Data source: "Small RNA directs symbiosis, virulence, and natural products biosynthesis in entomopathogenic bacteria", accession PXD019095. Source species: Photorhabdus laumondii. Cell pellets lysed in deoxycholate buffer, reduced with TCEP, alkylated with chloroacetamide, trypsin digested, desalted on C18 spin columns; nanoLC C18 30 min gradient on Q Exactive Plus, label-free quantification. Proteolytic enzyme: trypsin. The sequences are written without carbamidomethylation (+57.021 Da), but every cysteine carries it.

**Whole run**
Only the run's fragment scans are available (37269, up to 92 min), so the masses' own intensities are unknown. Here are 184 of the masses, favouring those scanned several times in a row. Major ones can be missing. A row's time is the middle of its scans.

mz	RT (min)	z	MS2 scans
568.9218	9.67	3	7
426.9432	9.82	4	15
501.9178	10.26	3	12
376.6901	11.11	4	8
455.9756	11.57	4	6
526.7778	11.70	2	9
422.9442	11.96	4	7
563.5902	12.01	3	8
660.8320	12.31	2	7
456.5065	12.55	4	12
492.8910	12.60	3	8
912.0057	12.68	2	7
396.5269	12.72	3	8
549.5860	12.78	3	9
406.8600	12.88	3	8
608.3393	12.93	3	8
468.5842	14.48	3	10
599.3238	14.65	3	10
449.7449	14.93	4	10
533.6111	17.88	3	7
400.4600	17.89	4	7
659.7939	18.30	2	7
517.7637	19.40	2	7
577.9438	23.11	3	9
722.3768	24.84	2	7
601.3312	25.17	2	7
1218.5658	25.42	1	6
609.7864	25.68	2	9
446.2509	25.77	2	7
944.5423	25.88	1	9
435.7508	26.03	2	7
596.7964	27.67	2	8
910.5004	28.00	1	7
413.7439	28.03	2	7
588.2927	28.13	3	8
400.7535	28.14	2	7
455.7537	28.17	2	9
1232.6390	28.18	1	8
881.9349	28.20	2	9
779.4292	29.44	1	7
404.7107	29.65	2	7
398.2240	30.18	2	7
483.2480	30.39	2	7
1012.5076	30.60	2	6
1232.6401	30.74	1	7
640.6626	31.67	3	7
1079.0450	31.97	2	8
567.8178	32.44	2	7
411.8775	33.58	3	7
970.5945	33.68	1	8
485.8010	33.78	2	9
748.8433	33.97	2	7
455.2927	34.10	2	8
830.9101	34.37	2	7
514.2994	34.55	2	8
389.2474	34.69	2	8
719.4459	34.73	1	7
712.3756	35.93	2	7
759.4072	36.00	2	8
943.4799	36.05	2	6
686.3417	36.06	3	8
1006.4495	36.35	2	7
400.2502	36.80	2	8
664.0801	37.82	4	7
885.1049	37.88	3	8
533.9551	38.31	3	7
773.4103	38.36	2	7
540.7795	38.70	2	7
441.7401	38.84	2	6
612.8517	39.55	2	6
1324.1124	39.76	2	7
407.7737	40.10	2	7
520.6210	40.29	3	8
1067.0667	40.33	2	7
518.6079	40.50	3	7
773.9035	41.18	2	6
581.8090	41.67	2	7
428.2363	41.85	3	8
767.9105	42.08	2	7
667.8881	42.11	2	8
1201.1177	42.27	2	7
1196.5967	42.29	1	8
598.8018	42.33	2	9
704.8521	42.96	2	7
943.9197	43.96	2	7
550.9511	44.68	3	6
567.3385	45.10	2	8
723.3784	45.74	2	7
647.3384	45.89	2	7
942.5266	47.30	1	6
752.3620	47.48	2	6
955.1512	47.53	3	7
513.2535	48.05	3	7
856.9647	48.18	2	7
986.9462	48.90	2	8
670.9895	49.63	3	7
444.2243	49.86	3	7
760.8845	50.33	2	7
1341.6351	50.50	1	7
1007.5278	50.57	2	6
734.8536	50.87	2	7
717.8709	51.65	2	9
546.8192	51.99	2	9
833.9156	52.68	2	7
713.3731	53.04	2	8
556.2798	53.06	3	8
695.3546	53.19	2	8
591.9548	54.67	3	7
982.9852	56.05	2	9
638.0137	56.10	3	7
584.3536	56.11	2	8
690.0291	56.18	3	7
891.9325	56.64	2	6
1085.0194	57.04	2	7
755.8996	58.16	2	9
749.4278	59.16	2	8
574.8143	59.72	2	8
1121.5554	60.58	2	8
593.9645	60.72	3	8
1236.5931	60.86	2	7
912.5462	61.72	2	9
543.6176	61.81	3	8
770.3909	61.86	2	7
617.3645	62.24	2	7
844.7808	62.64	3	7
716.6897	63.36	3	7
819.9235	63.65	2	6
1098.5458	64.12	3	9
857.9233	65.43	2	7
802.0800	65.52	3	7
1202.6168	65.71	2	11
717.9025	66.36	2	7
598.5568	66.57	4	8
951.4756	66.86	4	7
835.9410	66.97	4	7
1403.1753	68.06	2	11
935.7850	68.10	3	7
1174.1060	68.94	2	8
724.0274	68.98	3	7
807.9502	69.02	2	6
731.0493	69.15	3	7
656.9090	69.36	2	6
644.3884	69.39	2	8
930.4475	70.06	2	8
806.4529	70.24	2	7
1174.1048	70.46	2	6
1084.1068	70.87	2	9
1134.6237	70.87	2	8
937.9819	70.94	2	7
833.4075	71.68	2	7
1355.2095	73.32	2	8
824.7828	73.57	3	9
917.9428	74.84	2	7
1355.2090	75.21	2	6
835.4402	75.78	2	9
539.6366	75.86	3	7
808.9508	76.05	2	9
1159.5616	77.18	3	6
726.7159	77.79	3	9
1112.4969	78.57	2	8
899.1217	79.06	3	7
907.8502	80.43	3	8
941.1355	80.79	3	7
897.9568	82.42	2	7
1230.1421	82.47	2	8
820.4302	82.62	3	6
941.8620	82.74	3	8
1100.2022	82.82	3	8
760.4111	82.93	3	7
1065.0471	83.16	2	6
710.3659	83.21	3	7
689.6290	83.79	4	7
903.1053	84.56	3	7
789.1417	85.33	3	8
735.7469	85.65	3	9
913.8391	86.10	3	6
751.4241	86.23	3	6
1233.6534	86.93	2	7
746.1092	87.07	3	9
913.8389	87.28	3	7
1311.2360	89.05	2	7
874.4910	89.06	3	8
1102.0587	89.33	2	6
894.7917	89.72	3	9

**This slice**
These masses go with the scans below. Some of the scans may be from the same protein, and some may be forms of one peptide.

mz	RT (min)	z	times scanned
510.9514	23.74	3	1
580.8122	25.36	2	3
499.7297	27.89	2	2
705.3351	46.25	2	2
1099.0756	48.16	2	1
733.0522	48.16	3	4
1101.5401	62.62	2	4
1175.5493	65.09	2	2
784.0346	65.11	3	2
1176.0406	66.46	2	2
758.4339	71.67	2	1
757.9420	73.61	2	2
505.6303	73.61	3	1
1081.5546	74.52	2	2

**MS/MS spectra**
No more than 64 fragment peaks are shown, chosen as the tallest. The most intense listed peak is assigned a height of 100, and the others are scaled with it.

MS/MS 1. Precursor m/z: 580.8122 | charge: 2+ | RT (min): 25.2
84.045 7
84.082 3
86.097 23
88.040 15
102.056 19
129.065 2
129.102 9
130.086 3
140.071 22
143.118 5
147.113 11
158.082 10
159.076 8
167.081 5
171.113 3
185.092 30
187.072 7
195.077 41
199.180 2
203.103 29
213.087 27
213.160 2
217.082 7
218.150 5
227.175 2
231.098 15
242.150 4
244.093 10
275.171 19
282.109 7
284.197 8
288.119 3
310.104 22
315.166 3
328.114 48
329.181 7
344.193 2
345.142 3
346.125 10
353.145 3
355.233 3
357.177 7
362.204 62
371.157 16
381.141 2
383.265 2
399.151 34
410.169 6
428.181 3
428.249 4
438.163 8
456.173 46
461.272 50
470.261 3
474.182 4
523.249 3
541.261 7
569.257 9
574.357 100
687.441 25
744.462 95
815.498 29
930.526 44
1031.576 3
Likeliest peptide: ETDAGIIVSGAK
Est. probability: 99%
Ions assigned:
  147.113 y1
  218.150 y2
  275.171 y3
  362.204 y4
  461.272 y5
  574.357 y6
  687.441 y7
  744.462 y8
  815.498 y9
  930.526 y10
  1031.576 y11
  231.098 b2
  346.125 b3
  474.182 b5
  129.102 y1-H2O
  130.086 y1-NH3
  344.193 y4-H2O
  213.087 b2-H2O
  328.114 b3-H2O
  399.151 b4-H2O
  456.173 b5-H2O
  569.257 b6-H2O
  102.056 a1
  203.103 a2
  129.065 int AG
  143.118 int GI-CO
  159.076 int DA-CO
  171.113 int GI
  187.072 int DA
  199.180 int II-CO
  213.160 int IV
  217.082 int TD
  227.175 int II
  242.150 int AGI
  244.093 int DAG
  284.197 int GII
  288.119 int TDA
  315.166 int VSGA
  345.142 int TDAG
  355.233 int AGII
  357.177 int DAGI
  383.265 int GIIV
  84.045 Imm-E-H2O
  84.082 Imm-K-NH3
  86.097 Imm-L/I
  88.040 Imm-D

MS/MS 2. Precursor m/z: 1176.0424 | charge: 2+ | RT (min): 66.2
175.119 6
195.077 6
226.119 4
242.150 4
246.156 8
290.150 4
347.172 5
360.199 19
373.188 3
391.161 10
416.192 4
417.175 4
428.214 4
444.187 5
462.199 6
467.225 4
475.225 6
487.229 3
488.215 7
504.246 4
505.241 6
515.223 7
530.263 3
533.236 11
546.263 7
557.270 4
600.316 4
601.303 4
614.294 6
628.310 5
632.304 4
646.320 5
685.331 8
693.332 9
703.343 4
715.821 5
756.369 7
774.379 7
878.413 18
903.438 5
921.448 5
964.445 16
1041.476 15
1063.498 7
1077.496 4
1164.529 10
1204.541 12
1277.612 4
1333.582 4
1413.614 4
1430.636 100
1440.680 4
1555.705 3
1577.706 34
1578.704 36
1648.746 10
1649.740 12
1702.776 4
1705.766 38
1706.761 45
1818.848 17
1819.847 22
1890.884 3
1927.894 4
Likeliest peptide: AAFGN[+0.9840]ALGAFPEYYGQFADNAR
Est. probability: 99%
Ions assigned:
  175.119 y1
  246.156 y2
  360.199 y3
  475.225 y4
  546.263 y5
  693.332 y6
  878.413 y8
  1041.476 y9
  1204.541 y10
  1333.582 y11
  1430.636 y12
  715.821 y12²⁺
  1577.706 y13
  1648.746 y14
  1705.766 y15
  1818.848 y16
  290.150 b3
  347.172 b4
  462.199 b5
  533.236 b6
  646.320 b7
  703.343 b8
  774.379 b9
  921.448 b10
  1413.614 y12-NH3
  444.187 b5-H2O
  515.223 b6-H2O
  628.310 b7-H2O
  685.331 b8-H2O
  756.369 b9-H2O
  903.438 b10-H2O
  505.241 a6
  242.150 int ALG
  373.188 int GAFP
  391.161 int AFGN[+0.9840]
  1578.704 y13 M+1
  1649.740 y14 M+1
  1706.761 y15 M+1
  1819.847 y16 M+1

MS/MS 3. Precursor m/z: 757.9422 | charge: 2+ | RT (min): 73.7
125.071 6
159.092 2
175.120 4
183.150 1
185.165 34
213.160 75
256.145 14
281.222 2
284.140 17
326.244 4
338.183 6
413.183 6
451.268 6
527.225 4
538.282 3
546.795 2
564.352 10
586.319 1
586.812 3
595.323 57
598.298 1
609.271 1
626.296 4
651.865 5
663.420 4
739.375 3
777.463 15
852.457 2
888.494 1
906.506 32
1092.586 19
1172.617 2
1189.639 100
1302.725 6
Likeliest peptide: VLIPWENVLIYR
Est. probability: 99%
Ions assigned:
  175.120 y1
  338.183 y2
  451.268 y3
  564.352 y4
  663.420 y5
  777.463 y6
  906.506 y7
  1092.586 y8
  546.795 y8²⁺
  1189.639 y9
  595.323 y9²⁺
  1302.725 y10
  651.865 y10²⁺
  213.160 b2
  326.244 b3
  852.457 b7
  888.494 y7-H2O
  538.282 y8-NH3²⁺
  1172.617 y9-NH3
  586.319 y9-H2O²⁺
  586.812 y9-NH3²⁺
  185.165 a2
  256.145 int PW-CO
  284.140 int PW
  413.183 int PWE
  527.225 int PWEN
  626.296 int PWENV
  739.375 int PWENVL
  159.092 Imm-W

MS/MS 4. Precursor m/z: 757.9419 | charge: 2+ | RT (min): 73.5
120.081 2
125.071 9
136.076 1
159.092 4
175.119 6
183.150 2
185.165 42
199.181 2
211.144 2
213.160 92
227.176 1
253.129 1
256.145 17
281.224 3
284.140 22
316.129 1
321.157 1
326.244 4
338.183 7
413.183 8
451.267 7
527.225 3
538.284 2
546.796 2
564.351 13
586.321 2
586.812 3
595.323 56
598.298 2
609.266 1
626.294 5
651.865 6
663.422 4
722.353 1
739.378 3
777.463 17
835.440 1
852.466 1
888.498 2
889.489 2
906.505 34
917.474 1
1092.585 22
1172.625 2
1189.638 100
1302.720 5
Same precursor as scan 3 and at about the same time. Recurring here: scan 3's y6, y7, y8, y8²⁺, y9, y9²⁺, y10 and y10²⁺.
Likeliest peptide: VLIPWENVLIYR
Est. probability: 99%
Ions assigned:
  175.119 y1
  338.183 y2
  451.267 y3
  564.351 y4
  663.422 y5
  777.463 y6
  906.505 y7
  1092.585 y8
  546.796 y8²⁺
  1189.638 y9
  595.323 y9²⁺
  1302.720 y10
  651.865 y10²⁺
  213.160 b2
  326.244 b3
  852.466 b7
  321.157 y2-NH3
  888.498 y7-H2O
  538.284 y8-NH3²⁺
  586.321 y9-H2O²⁺
  586.812 y9-NH3²⁺
  835.440 b7-NH3
  185.165 a2
  183.150 int IP-CO
  199.181 int LI-CO
  211.144 int IP
  227.176 int LI
  256.145 int PW-CO
  284.140 int PW
  316.129 int WE
  413.183 int PWE
  527.225 int PWEN
  626.294 int PWENV
  739.378 int PWENVL
  136.076 Imm-Y
  159.092 Imm-W
  889.489 y7-H2O M+1

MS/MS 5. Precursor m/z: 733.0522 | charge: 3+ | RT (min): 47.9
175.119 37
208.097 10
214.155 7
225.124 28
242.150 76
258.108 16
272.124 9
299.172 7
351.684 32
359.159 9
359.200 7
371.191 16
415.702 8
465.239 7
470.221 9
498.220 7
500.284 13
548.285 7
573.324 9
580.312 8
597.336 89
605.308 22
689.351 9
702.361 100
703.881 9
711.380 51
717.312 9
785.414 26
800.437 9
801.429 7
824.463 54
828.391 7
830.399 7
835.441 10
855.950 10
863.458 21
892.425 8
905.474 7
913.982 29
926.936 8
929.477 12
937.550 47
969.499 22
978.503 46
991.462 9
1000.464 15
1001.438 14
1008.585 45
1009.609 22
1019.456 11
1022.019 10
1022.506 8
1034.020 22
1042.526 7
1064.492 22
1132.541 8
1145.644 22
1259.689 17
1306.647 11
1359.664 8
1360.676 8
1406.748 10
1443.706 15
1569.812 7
Likeliest peptide: IQETGVYFNHAIINPPIDR
Est. probability: 99%
Ions assigned:
  175.119 y1
  500.284 y4
  597.336 y5
  299.172 y5²⁺
  711.380 y6
  824.463 y7
  937.550 y8
  1008.585 y9
  1145.644 y10
  573.324 y10²⁺
  1259.689 y11
  1406.748 y12
  703.881 y12²⁺
  1569.812 y13
  785.414 y13²⁺
  863.458 y15²⁺
  913.982 y16²⁺
  978.503 y17²⁺
  1042.526 y18²⁺
  242.150 b2
  371.191 b3
  580.312 y5-NH3
  905.474 y16-NH3²⁺
  969.499 y17-H2O²⁺
  1034.020 y18-NH3²⁺
  225.124 b2-NH3
  214.155 a2
  258.108 int QE
  359.159 int QET
  470.221 int FNHA

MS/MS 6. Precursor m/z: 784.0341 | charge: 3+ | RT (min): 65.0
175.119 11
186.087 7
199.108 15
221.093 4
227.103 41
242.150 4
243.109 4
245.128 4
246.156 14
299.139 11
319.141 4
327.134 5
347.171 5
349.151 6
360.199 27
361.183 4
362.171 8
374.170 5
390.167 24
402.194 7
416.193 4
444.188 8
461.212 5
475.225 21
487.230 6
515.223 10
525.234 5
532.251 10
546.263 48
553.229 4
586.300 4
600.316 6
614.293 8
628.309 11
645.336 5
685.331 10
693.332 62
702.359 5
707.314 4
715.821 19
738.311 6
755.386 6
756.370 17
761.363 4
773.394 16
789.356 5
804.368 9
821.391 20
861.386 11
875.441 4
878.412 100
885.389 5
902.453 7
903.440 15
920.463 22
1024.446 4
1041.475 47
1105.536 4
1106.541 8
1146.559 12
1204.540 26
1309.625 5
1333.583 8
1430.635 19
Relative to scan 2, the neutral mass is about 0.99 Da lighter. Shared peaks include scan 2's y5, y6, y8, y9, y10, y11, y12 and y12²⁺. Moved by the same mass: scan 2's b5 to 461.212, b6 to 532.251, b7 to 645.336, b8 to 702.359, b9 to 773.394.
Likeliest peptide: AAFGNALGAFPEYYGQFADNAR
Est. probability: 99%
Ions assigned:
  175.119 y1
  246.156 y2
  360.199 y3
  475.225 y4
  546.263 y5
  693.332 y6
  821.391 y7
  878.412 y8
  1041.475 y9
  1204.540 y10
  1333.583 y11
  1430.635 y12
  715.821 y12²⁺
  789.356 y13²⁺
  347.171 b4
  461.212 b5
  532.251 b6
  645.336 b7
  702.359 b8
  773.394 b9
  920.463 b10
  1146.559 b12
  1309.625 b13
  804.368 y7-NH3
  402.194 y7-H2O²⁺
  861.386 y8-NH3
  1024.446 y9-NH3
  707.314 y12-NH3²⁺
  444.188 b5-NH3
  515.223 b6-NH3
  628.309 b7-NH3
  685.331 b8-NH3
  755.386 b9-H2O
  756.370 b9-NH3
  902.453 b10-H2O
  903.440 b10-NH3
  186.087 int NA
  199.108 int PE-CO
  221.093 int YG
  227.103 int PE
  242.150 int ALG
  243.109 int GNA
  245.128 int FP
  299.139 int YY-CO
  319.141 int FGN
  327.134 int YY
  349.151 int YGQ
  374.170 int FPE
  390.167 int PEY
  553.229 int PEYY
  738.311 int PEYYGQ

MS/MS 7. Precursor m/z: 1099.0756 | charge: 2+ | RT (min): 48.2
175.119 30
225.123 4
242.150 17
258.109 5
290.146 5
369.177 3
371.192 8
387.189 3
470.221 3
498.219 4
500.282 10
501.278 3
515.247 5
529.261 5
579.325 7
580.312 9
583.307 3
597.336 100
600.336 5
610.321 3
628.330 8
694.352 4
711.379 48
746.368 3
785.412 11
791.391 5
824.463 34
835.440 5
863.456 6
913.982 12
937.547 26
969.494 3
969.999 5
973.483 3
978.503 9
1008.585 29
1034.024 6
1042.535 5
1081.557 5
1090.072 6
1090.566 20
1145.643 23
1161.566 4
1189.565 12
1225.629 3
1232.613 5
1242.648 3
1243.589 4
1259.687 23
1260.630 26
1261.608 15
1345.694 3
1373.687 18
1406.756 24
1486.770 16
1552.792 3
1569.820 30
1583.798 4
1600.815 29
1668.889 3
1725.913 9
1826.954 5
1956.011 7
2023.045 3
Same neutral mass as scan 5, in a different charge state and at about the same time. Shared peaks include that scan's y11, y12, y13, y13²⁺, y15²⁺, y16²⁺, y17²⁺ and y18²⁺.
Likeliest peptide: IQETGVYFNHAIINPPIDR
Est. probability: 99%
Ions assigned:
  175.119 y1
  290.146 y2
  500.282 y4
  597.336 y5
  711.379 y6
  824.463 y7
  937.547 y8
  1008.585 y9
  1145.643 y10
  1259.687 y11
  1406.756 y12
  1569.820 y13
  785.412 y13²⁺
  1668.889 y14
  1725.913 y15
  863.456 y15²⁺
  1826.954 y16
  913.982 y16²⁺
  1956.011 y17
  978.503 y17²⁺
  1042.535 y18²⁺
  242.150 b2
  371.192 b3
  529.261 b5
  628.330 b6
  791.391 b7
  1189.565 b10
  1373.687 b12
  1486.770 b13
  1600.815 b14
  2023.045 b18
  579.325 y5-H2O
  580.312 y5-NH3
  694.352 y6-NH3
  1552.792 y13-NH3
  969.494 y17-H2O²⁺
  969.999 y17-NH3²⁺
  1034.024 y18-NH3²⁺
  225.123 b2-NH3
  610.321 b6-H2O
  1583.798 b14-NH3
  600.336 a6
  1161.566 a10
  1345.694 a12
  1090.072 precursor-H2O²⁺
  1090.566 precursor-NH3²⁺
  258.109 int QE
  387.189 int ETGV
  470.221 int FNHA
  501.278 y4 M+1

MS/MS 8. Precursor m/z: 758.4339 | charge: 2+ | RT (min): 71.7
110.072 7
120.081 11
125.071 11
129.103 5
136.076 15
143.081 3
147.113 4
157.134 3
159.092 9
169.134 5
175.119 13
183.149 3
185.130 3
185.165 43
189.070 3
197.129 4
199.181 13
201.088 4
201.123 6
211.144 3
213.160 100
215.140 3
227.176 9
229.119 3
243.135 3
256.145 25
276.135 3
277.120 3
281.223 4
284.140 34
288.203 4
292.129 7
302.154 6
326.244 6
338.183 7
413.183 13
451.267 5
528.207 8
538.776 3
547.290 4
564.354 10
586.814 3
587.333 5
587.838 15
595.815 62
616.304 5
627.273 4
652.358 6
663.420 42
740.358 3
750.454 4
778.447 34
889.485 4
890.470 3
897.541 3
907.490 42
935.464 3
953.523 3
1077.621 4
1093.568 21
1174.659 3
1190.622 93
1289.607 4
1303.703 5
Against scan 3, this peptide measures about 0.98 Da heavier. Shared peaks include that scan's b2, b3, y1, y2, y3, y4 and y5. Moved by the same mass, divided by the ion's charge: scan 3's y6 to 778.447, y7 to 907.490, y8 to 1093.568, y8²⁺ to 547.290, y9 to 1190.622.
Likeliest peptide: VLIPWEN[+0.9840]VLIYR
Est. probability: 99%
Ions assigned:
  175.119 y1
  338.183 y2
  451.267 y3
  564.354 y4
  663.420 y5
  778.447 y6
  907.490 y7
  1093.568 y8
  547.290 y8²⁺
  1190.622 y9
  595.815 y9²⁺
  1303.703 y10
  652.358 y10²⁺
  213.160 b2
  326.244 b3
  889.485 y7-H2O
  890.470 y7-NH3
  538.776 y8-NH3²⁺
  586.814 y9-H2O²⁺
  185.165 a2
  183.149 int IP-CO
  199.181 int LI-CO
  211.144 int IP
  227.176 int LI
  256.145 int PW-CO
  284.140 int PW
  413.183 int PWE
  528.207 int PWEN[+0.9840]
  627.273 int PWEN[+0.9840]V
  740.358 int PWEN[+0.9840]VL
  136.076 Imm-Y
  159.092 Imm-W

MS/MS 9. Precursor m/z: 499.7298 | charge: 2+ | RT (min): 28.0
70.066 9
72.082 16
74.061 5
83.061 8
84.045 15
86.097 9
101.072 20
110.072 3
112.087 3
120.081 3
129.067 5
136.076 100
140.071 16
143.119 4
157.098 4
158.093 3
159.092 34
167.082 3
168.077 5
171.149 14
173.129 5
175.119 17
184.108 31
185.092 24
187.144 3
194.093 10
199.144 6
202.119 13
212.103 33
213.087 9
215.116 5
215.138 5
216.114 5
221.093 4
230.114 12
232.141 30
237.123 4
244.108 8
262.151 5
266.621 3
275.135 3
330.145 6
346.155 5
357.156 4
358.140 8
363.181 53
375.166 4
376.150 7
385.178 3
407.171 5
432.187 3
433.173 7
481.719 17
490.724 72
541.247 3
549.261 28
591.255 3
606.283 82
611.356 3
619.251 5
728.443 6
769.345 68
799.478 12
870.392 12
Likeliest peptide: QTYGWMGR
Est. probability: 99%
Ions assigned:
  175.119 y1
  232.141 y2
  363.181 y3
  549.261 y4
  275.135 y4²⁺
  606.283 y5
  769.345 y6
  385.178 y6²⁺
  870.392 y7
  230.114 b2
  158.093 y1-NH3
  215.116 y2-NH3
  346.155 y3-NH3
  266.621 y4-NH3²⁺
  212.103 b2-H2O
  213.087 b2-NH3
  375.166 b3-H2O
  376.150 b3-NH3
  432.187 b4-H2O
  433.173 b4-NH3
  619.251 b5-NH3
  101.072 a1
  202.119 a2
  490.724 precursor-H2O²⁺
  216.114 int GW-CO
  221.093 int YG
  244.108 int GW
  407.171 int YGW
  74.061 Imm-T
  84.045 Imm-Q-NH3
  112.087 Imm-R-NH3
  136.076 Imm-Y
  159.092 Imm-W

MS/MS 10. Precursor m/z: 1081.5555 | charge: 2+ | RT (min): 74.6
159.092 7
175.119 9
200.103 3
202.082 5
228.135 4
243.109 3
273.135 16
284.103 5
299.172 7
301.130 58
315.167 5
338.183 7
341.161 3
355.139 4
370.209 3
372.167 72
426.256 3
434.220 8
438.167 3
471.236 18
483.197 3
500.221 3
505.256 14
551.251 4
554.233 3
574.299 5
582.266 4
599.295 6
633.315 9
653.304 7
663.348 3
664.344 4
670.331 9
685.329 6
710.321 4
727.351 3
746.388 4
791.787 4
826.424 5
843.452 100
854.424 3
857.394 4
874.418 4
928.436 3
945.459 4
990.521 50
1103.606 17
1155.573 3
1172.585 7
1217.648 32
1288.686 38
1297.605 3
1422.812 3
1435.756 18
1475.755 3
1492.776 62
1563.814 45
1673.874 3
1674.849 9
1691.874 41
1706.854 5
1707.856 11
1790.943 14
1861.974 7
Likeliest peptide: NWAVQAGFANLFPLQACVR
Est. probability: 99%
Ions assigned:
  175.119 y1
  434.220 y3
  505.256 y4
  633.315 y5
  843.452 y7
  990.521 y8
  1103.606 y9
  1217.648 y10
  1288.686 y11
  1435.756 y12
  1492.776 y13
  1563.814 y14
  1691.874 y15
  1790.943 y16
  1861.974 y17
  301.130 b2
  372.167 b3
  471.236 b4
  599.295 b5
  670.331 b6
  727.351 b7
  874.418 b8
  945.459 b9
  1172.585 b11
  826.424 y7-NH3
  1475.755 y13-NH3
  1674.849 y15-NH3
  284.103 b2-NH3
  355.139 b3-NH3
  582.266 b5-NH3
  653.304 b6-NH3
  710.321 b7-NH3
  857.394 b8-NH3
  928.436 b9-NH3
  273.135 a2
  200.103 int QA
  228.135 int VQ
  299.172 int AVQ
  370.209 int AVQA
  159.092 Imm-W

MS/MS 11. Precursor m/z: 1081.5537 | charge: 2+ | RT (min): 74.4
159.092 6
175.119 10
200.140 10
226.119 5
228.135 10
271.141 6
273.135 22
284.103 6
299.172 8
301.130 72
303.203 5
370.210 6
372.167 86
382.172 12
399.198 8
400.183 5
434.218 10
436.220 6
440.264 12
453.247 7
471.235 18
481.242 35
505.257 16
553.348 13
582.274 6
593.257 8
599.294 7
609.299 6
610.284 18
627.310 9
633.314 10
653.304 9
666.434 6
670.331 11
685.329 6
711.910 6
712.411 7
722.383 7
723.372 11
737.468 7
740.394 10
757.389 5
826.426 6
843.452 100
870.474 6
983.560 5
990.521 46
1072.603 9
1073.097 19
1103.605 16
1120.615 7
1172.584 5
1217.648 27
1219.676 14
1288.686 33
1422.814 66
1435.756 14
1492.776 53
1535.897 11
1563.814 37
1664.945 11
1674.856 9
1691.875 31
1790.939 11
The same precursor as scan 10 and at about the same time. The peaks in common include that scan's y9, y10, y11, y12, y13, y14, y15 and y16.
Likeliest peptide: NWAVQAGFANLFPLQACVR
Est. probability: 99%
Ions assigned:
  175.119 y1
  434.218 y3
  505.257 y4
  633.314 y5
  843.452 y7
  990.521 y8
  1103.605 y9
  1217.648 y10
  1288.686 y11
  1435.756 y12
  1492.776 y13
  1563.814 y14
  1691.875 y15
  1790.939 y16
  301.130 b2
  372.167 b3
  471.235 b4
  599.294 b5
  670.331 b6
  1172.584 b11
  826.426 y7-NH3
  1674.856 y15-NH3
  284.103 b2-NH3
  582.274 b5-NH3
  653.304 b6-NH3
  273.135 a2
  299.172 int AVQ
  370.210 int AVQA
  159.092 Imm-W
Probably co-isolated: QVGNVELPQEAFLAILHVGK, 2+, precursor 1081.61. Ions: b2 228.135, y3 303.203, b4 399.198, y4 440.264, y5 553.348, b6 627.310, y6 666.434, y7 737.468, b7 740.394, y13 1422.814, y14 1535.897, y15 1664.945

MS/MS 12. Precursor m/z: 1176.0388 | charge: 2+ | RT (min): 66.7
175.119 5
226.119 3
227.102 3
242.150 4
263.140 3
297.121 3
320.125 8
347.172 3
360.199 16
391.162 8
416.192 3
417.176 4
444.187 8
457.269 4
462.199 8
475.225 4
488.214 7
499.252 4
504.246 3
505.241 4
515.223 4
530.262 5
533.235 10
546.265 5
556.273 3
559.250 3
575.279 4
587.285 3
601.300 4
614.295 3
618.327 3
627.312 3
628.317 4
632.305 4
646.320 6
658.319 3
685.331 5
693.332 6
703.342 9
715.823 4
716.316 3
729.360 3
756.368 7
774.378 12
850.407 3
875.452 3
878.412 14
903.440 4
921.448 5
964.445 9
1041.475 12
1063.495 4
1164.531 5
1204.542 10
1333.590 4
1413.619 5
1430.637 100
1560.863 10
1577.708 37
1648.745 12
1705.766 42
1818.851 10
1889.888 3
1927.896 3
The same precursor as scan 2. Recurring here: that scan's y10, y11, y12, y12²⁺, y13, y14, y15 and y16.
Likeliest peptide: AAFGN[+0.9840]ALGAFPEYYGQFADNAR
Est. probability: 99%
Ions assigned:
  175.119 y1
  360.199 y3
  475.225 y4
  546.265 y5
  693.332 y6
  878.412 y8
  1041.475 y9
  1204.542 y10
  1333.590 y11
  1430.637 y12
  715.823 y12²⁺
  1577.708 y13
  1648.745 y14
  1705.766 y15
  1818.851 y16
  1889.888 y17
  347.172 b4
  462.199 b5
  533.235 b6
  646.320 b7
  703.342 b8
  774.378 b9
  921.448 b10
  1413.619 y12-NH3
  444.187 b5-H2O
  515.223 b6-H2O
  628.317 b7-H2O
  685.331 b8-H2O
  756.368 b9-H2O
  903.440 b10-H2O
  505.241 a6
  618.327 a7
  227.102 int PE
  242.150 int ALG
  320.125 int FGN[+0.9840]
  391.162 int AFGN[+0.9840]
  716.316 y12²⁺ M+1

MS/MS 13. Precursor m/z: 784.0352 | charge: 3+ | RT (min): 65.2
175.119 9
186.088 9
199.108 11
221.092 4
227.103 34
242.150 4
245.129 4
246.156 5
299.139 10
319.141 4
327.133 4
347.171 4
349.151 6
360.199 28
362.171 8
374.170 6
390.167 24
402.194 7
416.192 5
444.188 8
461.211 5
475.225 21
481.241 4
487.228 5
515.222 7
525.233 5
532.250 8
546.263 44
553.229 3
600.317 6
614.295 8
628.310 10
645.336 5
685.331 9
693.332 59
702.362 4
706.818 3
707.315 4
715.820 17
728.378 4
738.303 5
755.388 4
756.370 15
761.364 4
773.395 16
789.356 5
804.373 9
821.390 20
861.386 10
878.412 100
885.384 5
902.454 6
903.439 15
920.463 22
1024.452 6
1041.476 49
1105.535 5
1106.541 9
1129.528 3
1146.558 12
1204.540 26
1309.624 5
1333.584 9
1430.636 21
The same precursor as scan 6 and at about the same time. Shared peaks include that scan's y7, y8, y9, y10, y11, y12, y12²⁺ and y13²⁺.
Likeliest peptide: AAFGNALGAFPEYYGQFADNAR
Est. probability: 99%
Ions assigned:
  175.119 y1
  246.156 y2
  360.199 y3
  475.225 y4
  546.263 y5
  693.332 y6
  821.390 y7
  878.412 y8
  1041.476 y9
  1204.540 y10
  1333.584 y11
  1430.636 y12
  715.820 y12²⁺
  789.356 y13²⁺
  347.171 b4
  461.211 b5
  532.250 b6
  645.336 b7
  702.362 b8
  773.395 b9
  920.463 b10
  1146.558 b12
  1309.624 b13
  402.194 y7-H2O²⁺
  861.386 y8-NH3
  1024.452 y9-NH3
  706.818 y12-H2O²⁺
  444.188 b5-NH3
  515.222 b6-NH3
  628.310 b7-NH3
  685.331 b8-NH3
  755.388 b9-H2O
  756.370 b9-NH3
  902.454 b10-H2O
  903.439 b10-NH3
  1129.528 b12-NH3
  186.088 int NA
  199.108 int PE-CO
  221.092 int YG
  227.103 int PE
  242.150 int ALG
  245.129 int FP
  299.139 int YY-CO
  319.141 int FGN
  327.133 int YY
  349.151 int YGQ
  374.170 int FPE
  390.167 int PEY
  553.229 int PEYY
  738.303 int PEYYGQ
  707.315 y12-H2O²⁺ M+1

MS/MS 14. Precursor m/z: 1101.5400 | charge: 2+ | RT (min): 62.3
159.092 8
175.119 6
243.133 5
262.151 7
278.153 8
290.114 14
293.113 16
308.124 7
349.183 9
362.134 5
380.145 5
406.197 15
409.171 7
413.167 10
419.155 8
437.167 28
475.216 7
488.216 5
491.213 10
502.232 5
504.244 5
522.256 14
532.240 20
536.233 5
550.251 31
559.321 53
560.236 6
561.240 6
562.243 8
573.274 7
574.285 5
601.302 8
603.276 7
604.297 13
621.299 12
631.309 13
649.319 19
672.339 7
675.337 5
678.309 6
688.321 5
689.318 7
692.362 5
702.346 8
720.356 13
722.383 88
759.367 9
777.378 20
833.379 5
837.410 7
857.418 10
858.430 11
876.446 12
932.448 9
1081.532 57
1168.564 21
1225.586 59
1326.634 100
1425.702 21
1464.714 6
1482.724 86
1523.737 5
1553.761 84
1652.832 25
Likeliest peptide: GSYELVAGVTGSPFDYPLSSR
Est. probability: 99%
Ions assigned:
  175.119 y1
  262.151 y2
  349.183 y3
  559.321 y5
  722.383 y6
  837.410 y7
  1081.532 y9
  1168.564 y10
  1225.586 y11
  1326.634 y12
  1425.702 y13
  1482.724 y14
  1553.761 y15
  1652.832 y16
  308.124 b3
  437.167 b4
  550.251 b5
  649.319 b6
  720.356 b7
  777.378 b8
  876.446 b9
  604.297 y11-H2O²⁺
  1464.714 y14-H2O
  290.114 b3-H2O
  419.155 b4-H2O
  532.240 b5-H2O
  631.309 b6-H2O
  702.346 b7-H2O
  759.367 b8-H2O
  858.430 b9-H2O
  409.171 a4
  522.256 a5
  692.362 a7
  243.133 int EL
  293.113 int YE
  362.134 int SYE-H2O
  380.145 int SYE
  406.197 int YEL

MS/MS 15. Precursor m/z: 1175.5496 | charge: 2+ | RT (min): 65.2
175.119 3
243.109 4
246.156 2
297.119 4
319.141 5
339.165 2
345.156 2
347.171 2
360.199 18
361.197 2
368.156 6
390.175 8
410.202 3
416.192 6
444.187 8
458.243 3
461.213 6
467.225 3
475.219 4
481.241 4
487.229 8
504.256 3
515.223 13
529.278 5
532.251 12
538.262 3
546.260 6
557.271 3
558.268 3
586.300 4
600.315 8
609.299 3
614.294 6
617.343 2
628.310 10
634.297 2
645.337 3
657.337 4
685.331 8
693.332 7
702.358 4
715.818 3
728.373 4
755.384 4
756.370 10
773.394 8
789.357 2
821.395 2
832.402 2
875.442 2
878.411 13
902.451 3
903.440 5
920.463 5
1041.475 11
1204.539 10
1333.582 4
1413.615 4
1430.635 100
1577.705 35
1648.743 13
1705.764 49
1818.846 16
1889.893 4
The same neutral mass as scan 13, in a different charge state and at about the same time. Shared peaks include that scan's y7, y8, y9, y10, y11, y12, y12²⁺ and y13²⁺.
Likeliest peptide: AAFGNALGAFPEYYGQFADNAR
Est. probability: 99%
Ions assigned:
  175.119 y1
  246.156 y2
  360.199 y3
  546.260 y5
  693.332 y6
  821.395 y7
  878.411 y8
  1041.475 y9
  1204.539 y10
  1333.582 y11
  1430.635 y12
  715.818 y12²⁺
  1577.705 y13
  789.357 y13²⁺
  1648.743 y14
  1705.764 y15
  1818.846 y16
  1889.893 y17
  347.171 b4
  461.213 b5
  532.251 b6
  645.337 b7
  702.358 b8
  773.394 b9
  920.463 b10
  1413.615 y12-NH3
  444.187 b5-NH3
  515.223 b6-NH3
  628.310 b7-NH3
  685.331 b8-NH3
  755.384 b9-H2O
  756.370 b9-NH3
  902.451 b10-H2O
  903.440 b10-NH3
  504.256 a6
  617.343 a7
  243.109 int GNA
  319.141 int FGN
  390.175 int AFGN
  361.197 y3 M+1

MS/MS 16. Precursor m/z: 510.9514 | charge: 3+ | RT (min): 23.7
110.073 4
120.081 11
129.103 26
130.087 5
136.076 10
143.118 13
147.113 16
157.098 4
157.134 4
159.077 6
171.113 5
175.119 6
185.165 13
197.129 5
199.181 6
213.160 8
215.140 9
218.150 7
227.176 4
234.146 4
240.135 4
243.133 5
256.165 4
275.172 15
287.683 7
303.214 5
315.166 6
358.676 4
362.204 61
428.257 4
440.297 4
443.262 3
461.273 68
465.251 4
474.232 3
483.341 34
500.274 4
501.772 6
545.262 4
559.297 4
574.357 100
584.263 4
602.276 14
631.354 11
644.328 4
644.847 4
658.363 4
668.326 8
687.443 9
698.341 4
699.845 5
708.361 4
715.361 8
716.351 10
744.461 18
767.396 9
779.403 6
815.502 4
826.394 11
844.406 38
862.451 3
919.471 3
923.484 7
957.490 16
Compared with scan 1, this peptide measures about 370.22 Da heavier. Recurring here: scan 1's y2, y3, y4, y5, y6, y7, y8 and y9. Moved by the same mass: that scan's b3 to 716.351 (b6 here), b5 to 844.406 (b8 here).
Likeliest peptide: LEKETDAGIIVSGAK
Est. probability: 99%
Ions assigned:
  147.113 y1
  218.150 y2
  275.172 y3
  362.204 y4
  461.273 y5
  574.357 y6
  287.683 y6²⁺
  687.443 y7
  744.461 y8
  815.502 y9
  243.133 b2
  500.274 b4
  716.351 b6
  358.676 b6²⁺
  844.406 b8
  957.490 b9
  129.103 y1-H2O
  130.087 y1-NH3
  443.262 y5-H2O
  698.341 b6-H2O
  826.394 b8-H2O
  215.140 a2
  143.118 int GI-CO
  171.113 int GI
  185.165 int IV-CO
  199.181 int II-CO
  213.160 int IV
  227.176 int II
  315.166 int VSGA
Probably co-isolated: VGVVYDSVGK, 2+, precursor 511.78. Ions: b2 157.098, b3 256.165, y6 668.326, y7 767.396, y9 923.484

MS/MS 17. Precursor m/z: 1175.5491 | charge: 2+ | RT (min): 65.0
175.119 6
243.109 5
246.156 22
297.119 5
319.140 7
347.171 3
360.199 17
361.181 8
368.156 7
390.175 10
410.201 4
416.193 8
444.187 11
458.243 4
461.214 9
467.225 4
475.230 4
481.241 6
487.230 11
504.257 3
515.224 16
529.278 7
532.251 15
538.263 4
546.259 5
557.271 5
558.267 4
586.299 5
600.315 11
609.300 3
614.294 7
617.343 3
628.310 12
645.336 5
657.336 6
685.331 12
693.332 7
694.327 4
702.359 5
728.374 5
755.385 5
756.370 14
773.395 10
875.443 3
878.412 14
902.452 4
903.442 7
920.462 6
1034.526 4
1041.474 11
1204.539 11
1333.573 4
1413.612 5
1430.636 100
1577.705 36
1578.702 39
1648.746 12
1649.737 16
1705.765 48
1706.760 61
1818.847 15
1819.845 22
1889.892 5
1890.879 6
Same neutral mass as scan 13, at another charge and at about the same time. Recurring here: that scan's y4, y5, y6, y8, y9, y10, y11 and y12.
Likeliest peptide: AAFGNALGAFPEYYGQFADNAR
Est. probability: 99%
Ions assigned:
  175.119 y1
  246.156 y2
  360.199 y3
  475.230 y4
  546.259 y5
  693.332 y6
  878.412 y8
  1041.474 y9
  1204.539 y10
  1333.573 y11
  1430.636 y12
  1577.705 y13
  1648.746 y14
  1705.765 y15
  1818.847 y16
  1889.892 y17
  347.171 b4
  461.214 b5
  532.251 b6
  645.336 b7
  702.359 b8
  773.395 b9
  920.462 b10
  1413.612 y12-NH3
  444.187 b5-NH3
  515.224 b6-NH3
  628.310 b7-NH3
  685.331 b8-NH3
  755.385 b9-H2O
  756.370 b9-NH3
  902.452 b10-H2O
  903.442 b10-NH3
  504.257 a6
  617.343 a7
  243.109 int GNA
  319.140 int FGN
  390.175 int AFGN
  694.327 y6 M+1
  1578.702 y13 M+1
  1649.737 y14 M+1
  1706.760 y15 M+1
  1819.845 y16 M+1
  1890.879 y17 M+1

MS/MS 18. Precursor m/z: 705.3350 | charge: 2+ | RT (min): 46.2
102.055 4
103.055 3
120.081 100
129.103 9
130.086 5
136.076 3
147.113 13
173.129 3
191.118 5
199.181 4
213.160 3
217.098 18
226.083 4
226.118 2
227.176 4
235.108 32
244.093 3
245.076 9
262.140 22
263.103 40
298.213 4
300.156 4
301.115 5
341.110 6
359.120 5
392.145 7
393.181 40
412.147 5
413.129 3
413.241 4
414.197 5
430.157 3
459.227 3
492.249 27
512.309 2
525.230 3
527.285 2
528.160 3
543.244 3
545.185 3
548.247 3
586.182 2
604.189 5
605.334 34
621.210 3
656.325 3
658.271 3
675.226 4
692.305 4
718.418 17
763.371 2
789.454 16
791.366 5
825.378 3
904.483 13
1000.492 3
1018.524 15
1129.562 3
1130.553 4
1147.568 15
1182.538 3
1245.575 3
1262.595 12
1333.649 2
Likeliest peptide: FDENDAILVMDK
Est. probability: 99%
Ions assigned:
  147.113 y1
  262.140 y2
  393.181 y3
  492.249 y4
  605.334 y5
  718.418 y6
  789.454 y7
  904.483 y8
  1018.524 y9
  1147.568 y10
  1262.595 y11
  263.103 b2
  392.145 b3
  621.210 b5
  129.103 y1-H2O
  130.086 y1-NH3
  1129.562 y10-H2O
  604.189 b5-NH3
  675.226 b6-NH3
  235.108 a2
  199.181 int IL-CO
  213.160 int LV
  226.083 int EN-H2O
  227.176 int IL
  244.093 int EN
  245.076 int DE
  298.213 int AIL
  300.156 int DAI
  301.115 int NDA
  341.110 int DEN-H2O
  359.120 int DEN
  413.241 int DAIL
  414.197 int NDAI
  430.157 int ENDA
  459.227 int LVMD
  102.055 Imm-E
  120.081 Imm-F
  1130.553 y10-H2O M+1

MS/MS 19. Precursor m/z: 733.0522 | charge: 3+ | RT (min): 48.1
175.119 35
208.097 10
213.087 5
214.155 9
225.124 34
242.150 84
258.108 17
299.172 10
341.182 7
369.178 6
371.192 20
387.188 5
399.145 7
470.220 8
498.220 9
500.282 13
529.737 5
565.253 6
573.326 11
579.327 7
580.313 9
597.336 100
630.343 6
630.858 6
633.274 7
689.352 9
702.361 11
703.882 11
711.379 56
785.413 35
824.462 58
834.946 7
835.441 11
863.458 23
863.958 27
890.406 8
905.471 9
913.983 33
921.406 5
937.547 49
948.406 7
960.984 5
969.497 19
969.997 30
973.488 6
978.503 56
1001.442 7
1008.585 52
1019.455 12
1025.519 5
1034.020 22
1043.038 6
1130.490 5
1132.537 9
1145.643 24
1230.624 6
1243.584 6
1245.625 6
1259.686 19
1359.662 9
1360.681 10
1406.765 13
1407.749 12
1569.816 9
Same precursor as scan 5 and at about the same time. Shared peaks include that scan's y11, y12, y12²⁺, y13, y13²⁺, y15²⁺, y16²⁺ and y17²⁺.
Likeliest peptide: IQETGVYFNHAIINPPIDR
Est. probability: 99%
Ions assigned:
  175.119 y1
  500.282 y4
  597.336 y5
  299.172 y5²⁺
  711.379 y6
  824.462 y7
  937.547 y8
  1008.585 y9
  1145.643 y10
  573.326 y10²⁺
  1259.686 y11
  630.343 y11²⁺
  1406.765 y12
  703.882 y12²⁺
  1569.816 y13
  785.413 y13²⁺
  834.946 y14²⁺
  863.458 y15²⁺
  913.983 y16²⁺
  978.503 y17²⁺
  242.150 b2
  371.192 b3
  579.327 y5-H2O
  580.313 y5-NH3
  905.471 y16-NH3²⁺
  969.497 y17-H2O²⁺
  969.997 y17-NH3²⁺
  1034.020 y18-NH3²⁺
  225.124 b2-NH3
  1243.584 b11-NH3
  214.155 a2
  258.108 int QE
  387.188 int ETGV
  470.220 int FNHA
  835.441 y14²⁺ M+1
  863.958 y15²⁺ M+1
  1407.749 y12 M+1

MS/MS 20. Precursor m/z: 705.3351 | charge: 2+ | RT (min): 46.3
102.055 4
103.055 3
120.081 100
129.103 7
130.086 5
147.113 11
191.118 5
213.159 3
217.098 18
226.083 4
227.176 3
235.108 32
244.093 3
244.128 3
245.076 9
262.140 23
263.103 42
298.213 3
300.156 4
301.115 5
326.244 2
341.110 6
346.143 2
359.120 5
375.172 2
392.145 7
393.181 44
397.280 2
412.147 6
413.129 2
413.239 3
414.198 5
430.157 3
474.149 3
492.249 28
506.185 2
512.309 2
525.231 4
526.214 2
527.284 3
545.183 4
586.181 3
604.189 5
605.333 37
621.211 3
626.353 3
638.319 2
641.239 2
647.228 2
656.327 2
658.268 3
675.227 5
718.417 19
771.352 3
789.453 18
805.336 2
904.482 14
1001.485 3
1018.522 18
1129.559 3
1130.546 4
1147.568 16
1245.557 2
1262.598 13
Same precursor as scan 18 and at about the same time. Recurring here: that scan's y4, y5, y6, y7, y8, y9, y10 and y11.
Likeliest peptide: FDENDAILVMDK
Est. probability: 99%
Ions assigned:
  147.113 y1
  262.140 y2
  393.181 y3
  492.249 y4
  605.333 y5
  718.417 y6
  789.453 y7
  904.482 y8
  1018.522 y9
  1147.568 y10
  1262.598 y11
  263.103 b2
  392.145 b3
  506.185 b4
  621.211 b5
  805.336 b7
  129.103 y1-H2O
  130.086 y1-NH3
  244.128 y2-H2O
  375.172 y3-H2O
  1129.559 y10-H2O
  604.189 b5-NH3
  675.227 b6-NH3
  1245.557 b11-H2O
  235.108 a2
  213.159 int LV
  226.083 int EN-H2O
  227.176 int IL
  244.093 int EN
  245.076 int DE
  298.213 int AIL
  300.156 int DAI
  301.115 int NDA
  326.244 int ILV
  341.110 int DEN-H2O
  346.143 int VMD
  359.120 int DEN
  397.280 int AILV
  413.239 int DAIL
  414.198 int NDAI
  430.157 int ENDA
  474.149 int DEND
  102.055 Imm-E
  120.081 Imm-F
  1130.546 y10-H2O M+1

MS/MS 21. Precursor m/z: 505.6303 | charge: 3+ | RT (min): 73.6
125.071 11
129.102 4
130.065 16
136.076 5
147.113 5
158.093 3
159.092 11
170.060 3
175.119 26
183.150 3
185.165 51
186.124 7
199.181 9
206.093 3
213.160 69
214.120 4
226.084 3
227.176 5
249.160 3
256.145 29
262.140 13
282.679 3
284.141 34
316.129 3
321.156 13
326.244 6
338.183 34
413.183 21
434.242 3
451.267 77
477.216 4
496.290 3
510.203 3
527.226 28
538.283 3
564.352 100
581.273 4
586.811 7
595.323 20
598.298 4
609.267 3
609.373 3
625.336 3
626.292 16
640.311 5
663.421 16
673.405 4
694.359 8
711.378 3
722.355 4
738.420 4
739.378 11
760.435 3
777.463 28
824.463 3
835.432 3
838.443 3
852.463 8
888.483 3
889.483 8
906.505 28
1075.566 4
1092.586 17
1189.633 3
The same neutral mass as scan 4, in a different charge state and at about the same time. Shared peaks include that scan's y3, y4, y5, y6, y7, y8, y9 and y9²⁺.
Likeliest peptide: VLIPWENVLIYR
Est. probability: 99%
Ions assigned:
  175.119 y1
  338.183 y2
  451.267 y3
  564.352 y4
  282.679 y4²⁺
  663.421 y5
  777.463 y6
  906.505 y7
  1092.586 y8
  1189.633 y9
  595.323 y9²⁺
  213.160 b2
  326.244 b3
  609.373 b5
  738.420 b6
  852.463 b7
  158.093 y1-NH3
  321.156 y2-NH3
  434.242 y3-NH3
  760.435 y6-NH3
  889.483 y7-NH3
  1075.566 y8-NH3
  538.283 y8-NH3²⁺
  586.811 y9-NH3²⁺
  835.432 b7-NH3
  185.165 a2
  824.463 a7
  186.124 int NV-CO
  199.181 int LI-CO
  214.120 int NV
  227.176 int LI
  256.145 int PW-CO
  284.141 int PW
  316.129 int WE
  413.183 int PWE
  527.226 int PWEN
  626.292 int PWENV
  739.378 int PWENVL
  136.076 Imm-Y
  159.092 Imm-W

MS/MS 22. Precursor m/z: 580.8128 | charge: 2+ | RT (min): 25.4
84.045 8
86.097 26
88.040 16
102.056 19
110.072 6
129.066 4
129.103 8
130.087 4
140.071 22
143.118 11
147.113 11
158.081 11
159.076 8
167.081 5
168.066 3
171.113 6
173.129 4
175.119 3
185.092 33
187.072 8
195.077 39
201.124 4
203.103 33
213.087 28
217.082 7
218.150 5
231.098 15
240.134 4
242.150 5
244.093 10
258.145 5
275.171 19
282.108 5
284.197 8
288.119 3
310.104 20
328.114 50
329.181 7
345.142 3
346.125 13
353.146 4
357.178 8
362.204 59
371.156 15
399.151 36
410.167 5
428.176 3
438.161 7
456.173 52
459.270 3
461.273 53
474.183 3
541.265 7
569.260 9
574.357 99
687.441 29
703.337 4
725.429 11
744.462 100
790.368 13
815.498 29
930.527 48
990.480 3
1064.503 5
Same precursor as scan 1 and at about the same time. The peaks in common include that scan's y3, y4, y5, y6, y7, y8, y9 and y10.
Likeliest peptide: ETDAGIIVSGAK
Est. probability: 99%
Ions assigned:
  147.113 y1
  218.150 y2
  275.171 y3
  362.204 y4
  461.273 y5
  574.357 y6
  687.441 y7
  744.462 y8
  815.498 y9
  930.527 y10
  231.098 b2
  346.125 b3
  474.183 b5
  129.103 y1-H2O
  130.087 y1-NH3
  201.124 y2-NH3
  258.145 y3-NH3
  213.087 b2-H2O
  328.114 b3-H2O
  399.151 b4-H2O
  456.173 b5-H2O
  569.260 b6-H2O
  102.056 a1
  203.103 a2
  129.066 int AG
  143.118 int GI-CO
  159.076 int DA-CO
  171.113 int GI
  187.072 int DA
  217.082 int TD
  242.150 int AGI
  244.093 int DAG
  284.197 int GII
  288.119 int TDA
  345.142 int TDAG
  357.178 int DAGI
  84.045 Imm-E-H2O
  86.097 Imm-L/I
  88.040 Imm-D

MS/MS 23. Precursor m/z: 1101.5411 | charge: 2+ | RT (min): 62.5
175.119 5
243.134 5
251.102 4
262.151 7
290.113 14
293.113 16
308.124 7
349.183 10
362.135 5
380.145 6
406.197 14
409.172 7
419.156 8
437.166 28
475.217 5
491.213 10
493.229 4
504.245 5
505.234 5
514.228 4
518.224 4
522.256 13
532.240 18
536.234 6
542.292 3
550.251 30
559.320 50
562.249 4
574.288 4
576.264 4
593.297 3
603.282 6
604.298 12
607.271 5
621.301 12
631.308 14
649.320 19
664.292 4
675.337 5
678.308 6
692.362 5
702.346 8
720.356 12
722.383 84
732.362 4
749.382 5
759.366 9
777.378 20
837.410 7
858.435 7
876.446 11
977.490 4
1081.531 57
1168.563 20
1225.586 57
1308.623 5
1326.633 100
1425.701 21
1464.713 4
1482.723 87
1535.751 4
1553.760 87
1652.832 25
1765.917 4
Same precursor as scan 14 and at about the same time. The peaks in common include that scan's y9, y10, y11, y12, y13, y14, y15 and y16.
Likeliest peptide: GSYELVAGVTGSPFDYPLSSR
Est. probability: 99%
Ions assigned:
  175.119 y1
  262.151 y2
  349.183 y3
  559.320 y5
  722.383 y6
  837.410 y7
  1081.531 y9
  1168.563 y10
  1225.586 y11
  1326.633 y12
  1425.701 y13
  1482.723 y14
  1553.760 y15
  1652.832 y16
  1765.917 y17
  308.124 b3
  437.166 b4
  550.251 b5
  649.320 b6
  720.356 b7
  777.378 b8
  876.446 b9
  977.490 b10
  542.292 y5-NH3
  1308.623 y12-H2O
  1464.713 y14-H2O
  1535.751 y15-H2O
  290.113 b3-H2O
  419.156 b4-H2O
  532.240 b5-H2O
  631.308 b6-H2O
  702.346 b7-H2O
  759.366 b8-H2O
  858.435 b9-H2O
  409.172 a4
  522.256 a5
  692.362 a7
  749.382 a8
  243.134 int EL
  251.102 int SY
  293.113 int YE
  362.135 int SYE-H2O
  380.145 int SYE
  406.197 int YEL
  493.229 int SYEL

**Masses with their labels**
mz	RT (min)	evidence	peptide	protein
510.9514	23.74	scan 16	LEKETDAGIIVSGAK	hpaB
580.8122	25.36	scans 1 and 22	ETDAGIIVSGAK	hpaB
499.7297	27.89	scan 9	QTYGWMGR	hpaB
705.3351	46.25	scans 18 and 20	FDENDAILVMDK	hpaB
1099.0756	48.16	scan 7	IQETGVYFNHAIINPPIDR	hpaB
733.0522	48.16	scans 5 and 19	IQETGVYFNHAIINPPIDR	hpaB
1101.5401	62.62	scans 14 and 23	GSYELVAGVTGSPFDYPLSSR	hpaB
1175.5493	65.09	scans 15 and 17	AAFGNALGAFPEYYGQFADNAR	hpaB
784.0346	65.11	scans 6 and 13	AAFGNALGAFPEYYGQFADNAR	hpaB
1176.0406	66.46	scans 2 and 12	AAFGN[+0.9840]ALGAFPEYYGQFADNAR	hpaB
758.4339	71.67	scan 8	VLIPWEN[+0.9840]VLIYR	hpaB
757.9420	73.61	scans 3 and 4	VLIPWENVLIYR	hpaB
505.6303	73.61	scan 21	VLIPWENVLIYR	hpaB
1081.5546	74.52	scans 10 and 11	NWAVQAGFANLFPLQACVR	hpaB

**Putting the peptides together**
- Scans 1, 2, 3, 4, 5, 6, 7, 8, 9, 10, 11, 12, 13, 14, 15, 16, 17, 18, 19, 20, 21, 22 and 23: 9 peptides of 4-hydroxyphenylacetate 3-monooxygenase, oxygenase component (hpaB, A0A6L9JNE8). These scans cover residues 106-113, 119-140, 146-164, 178-192, 239-283 and 290-308 of its 520 residues.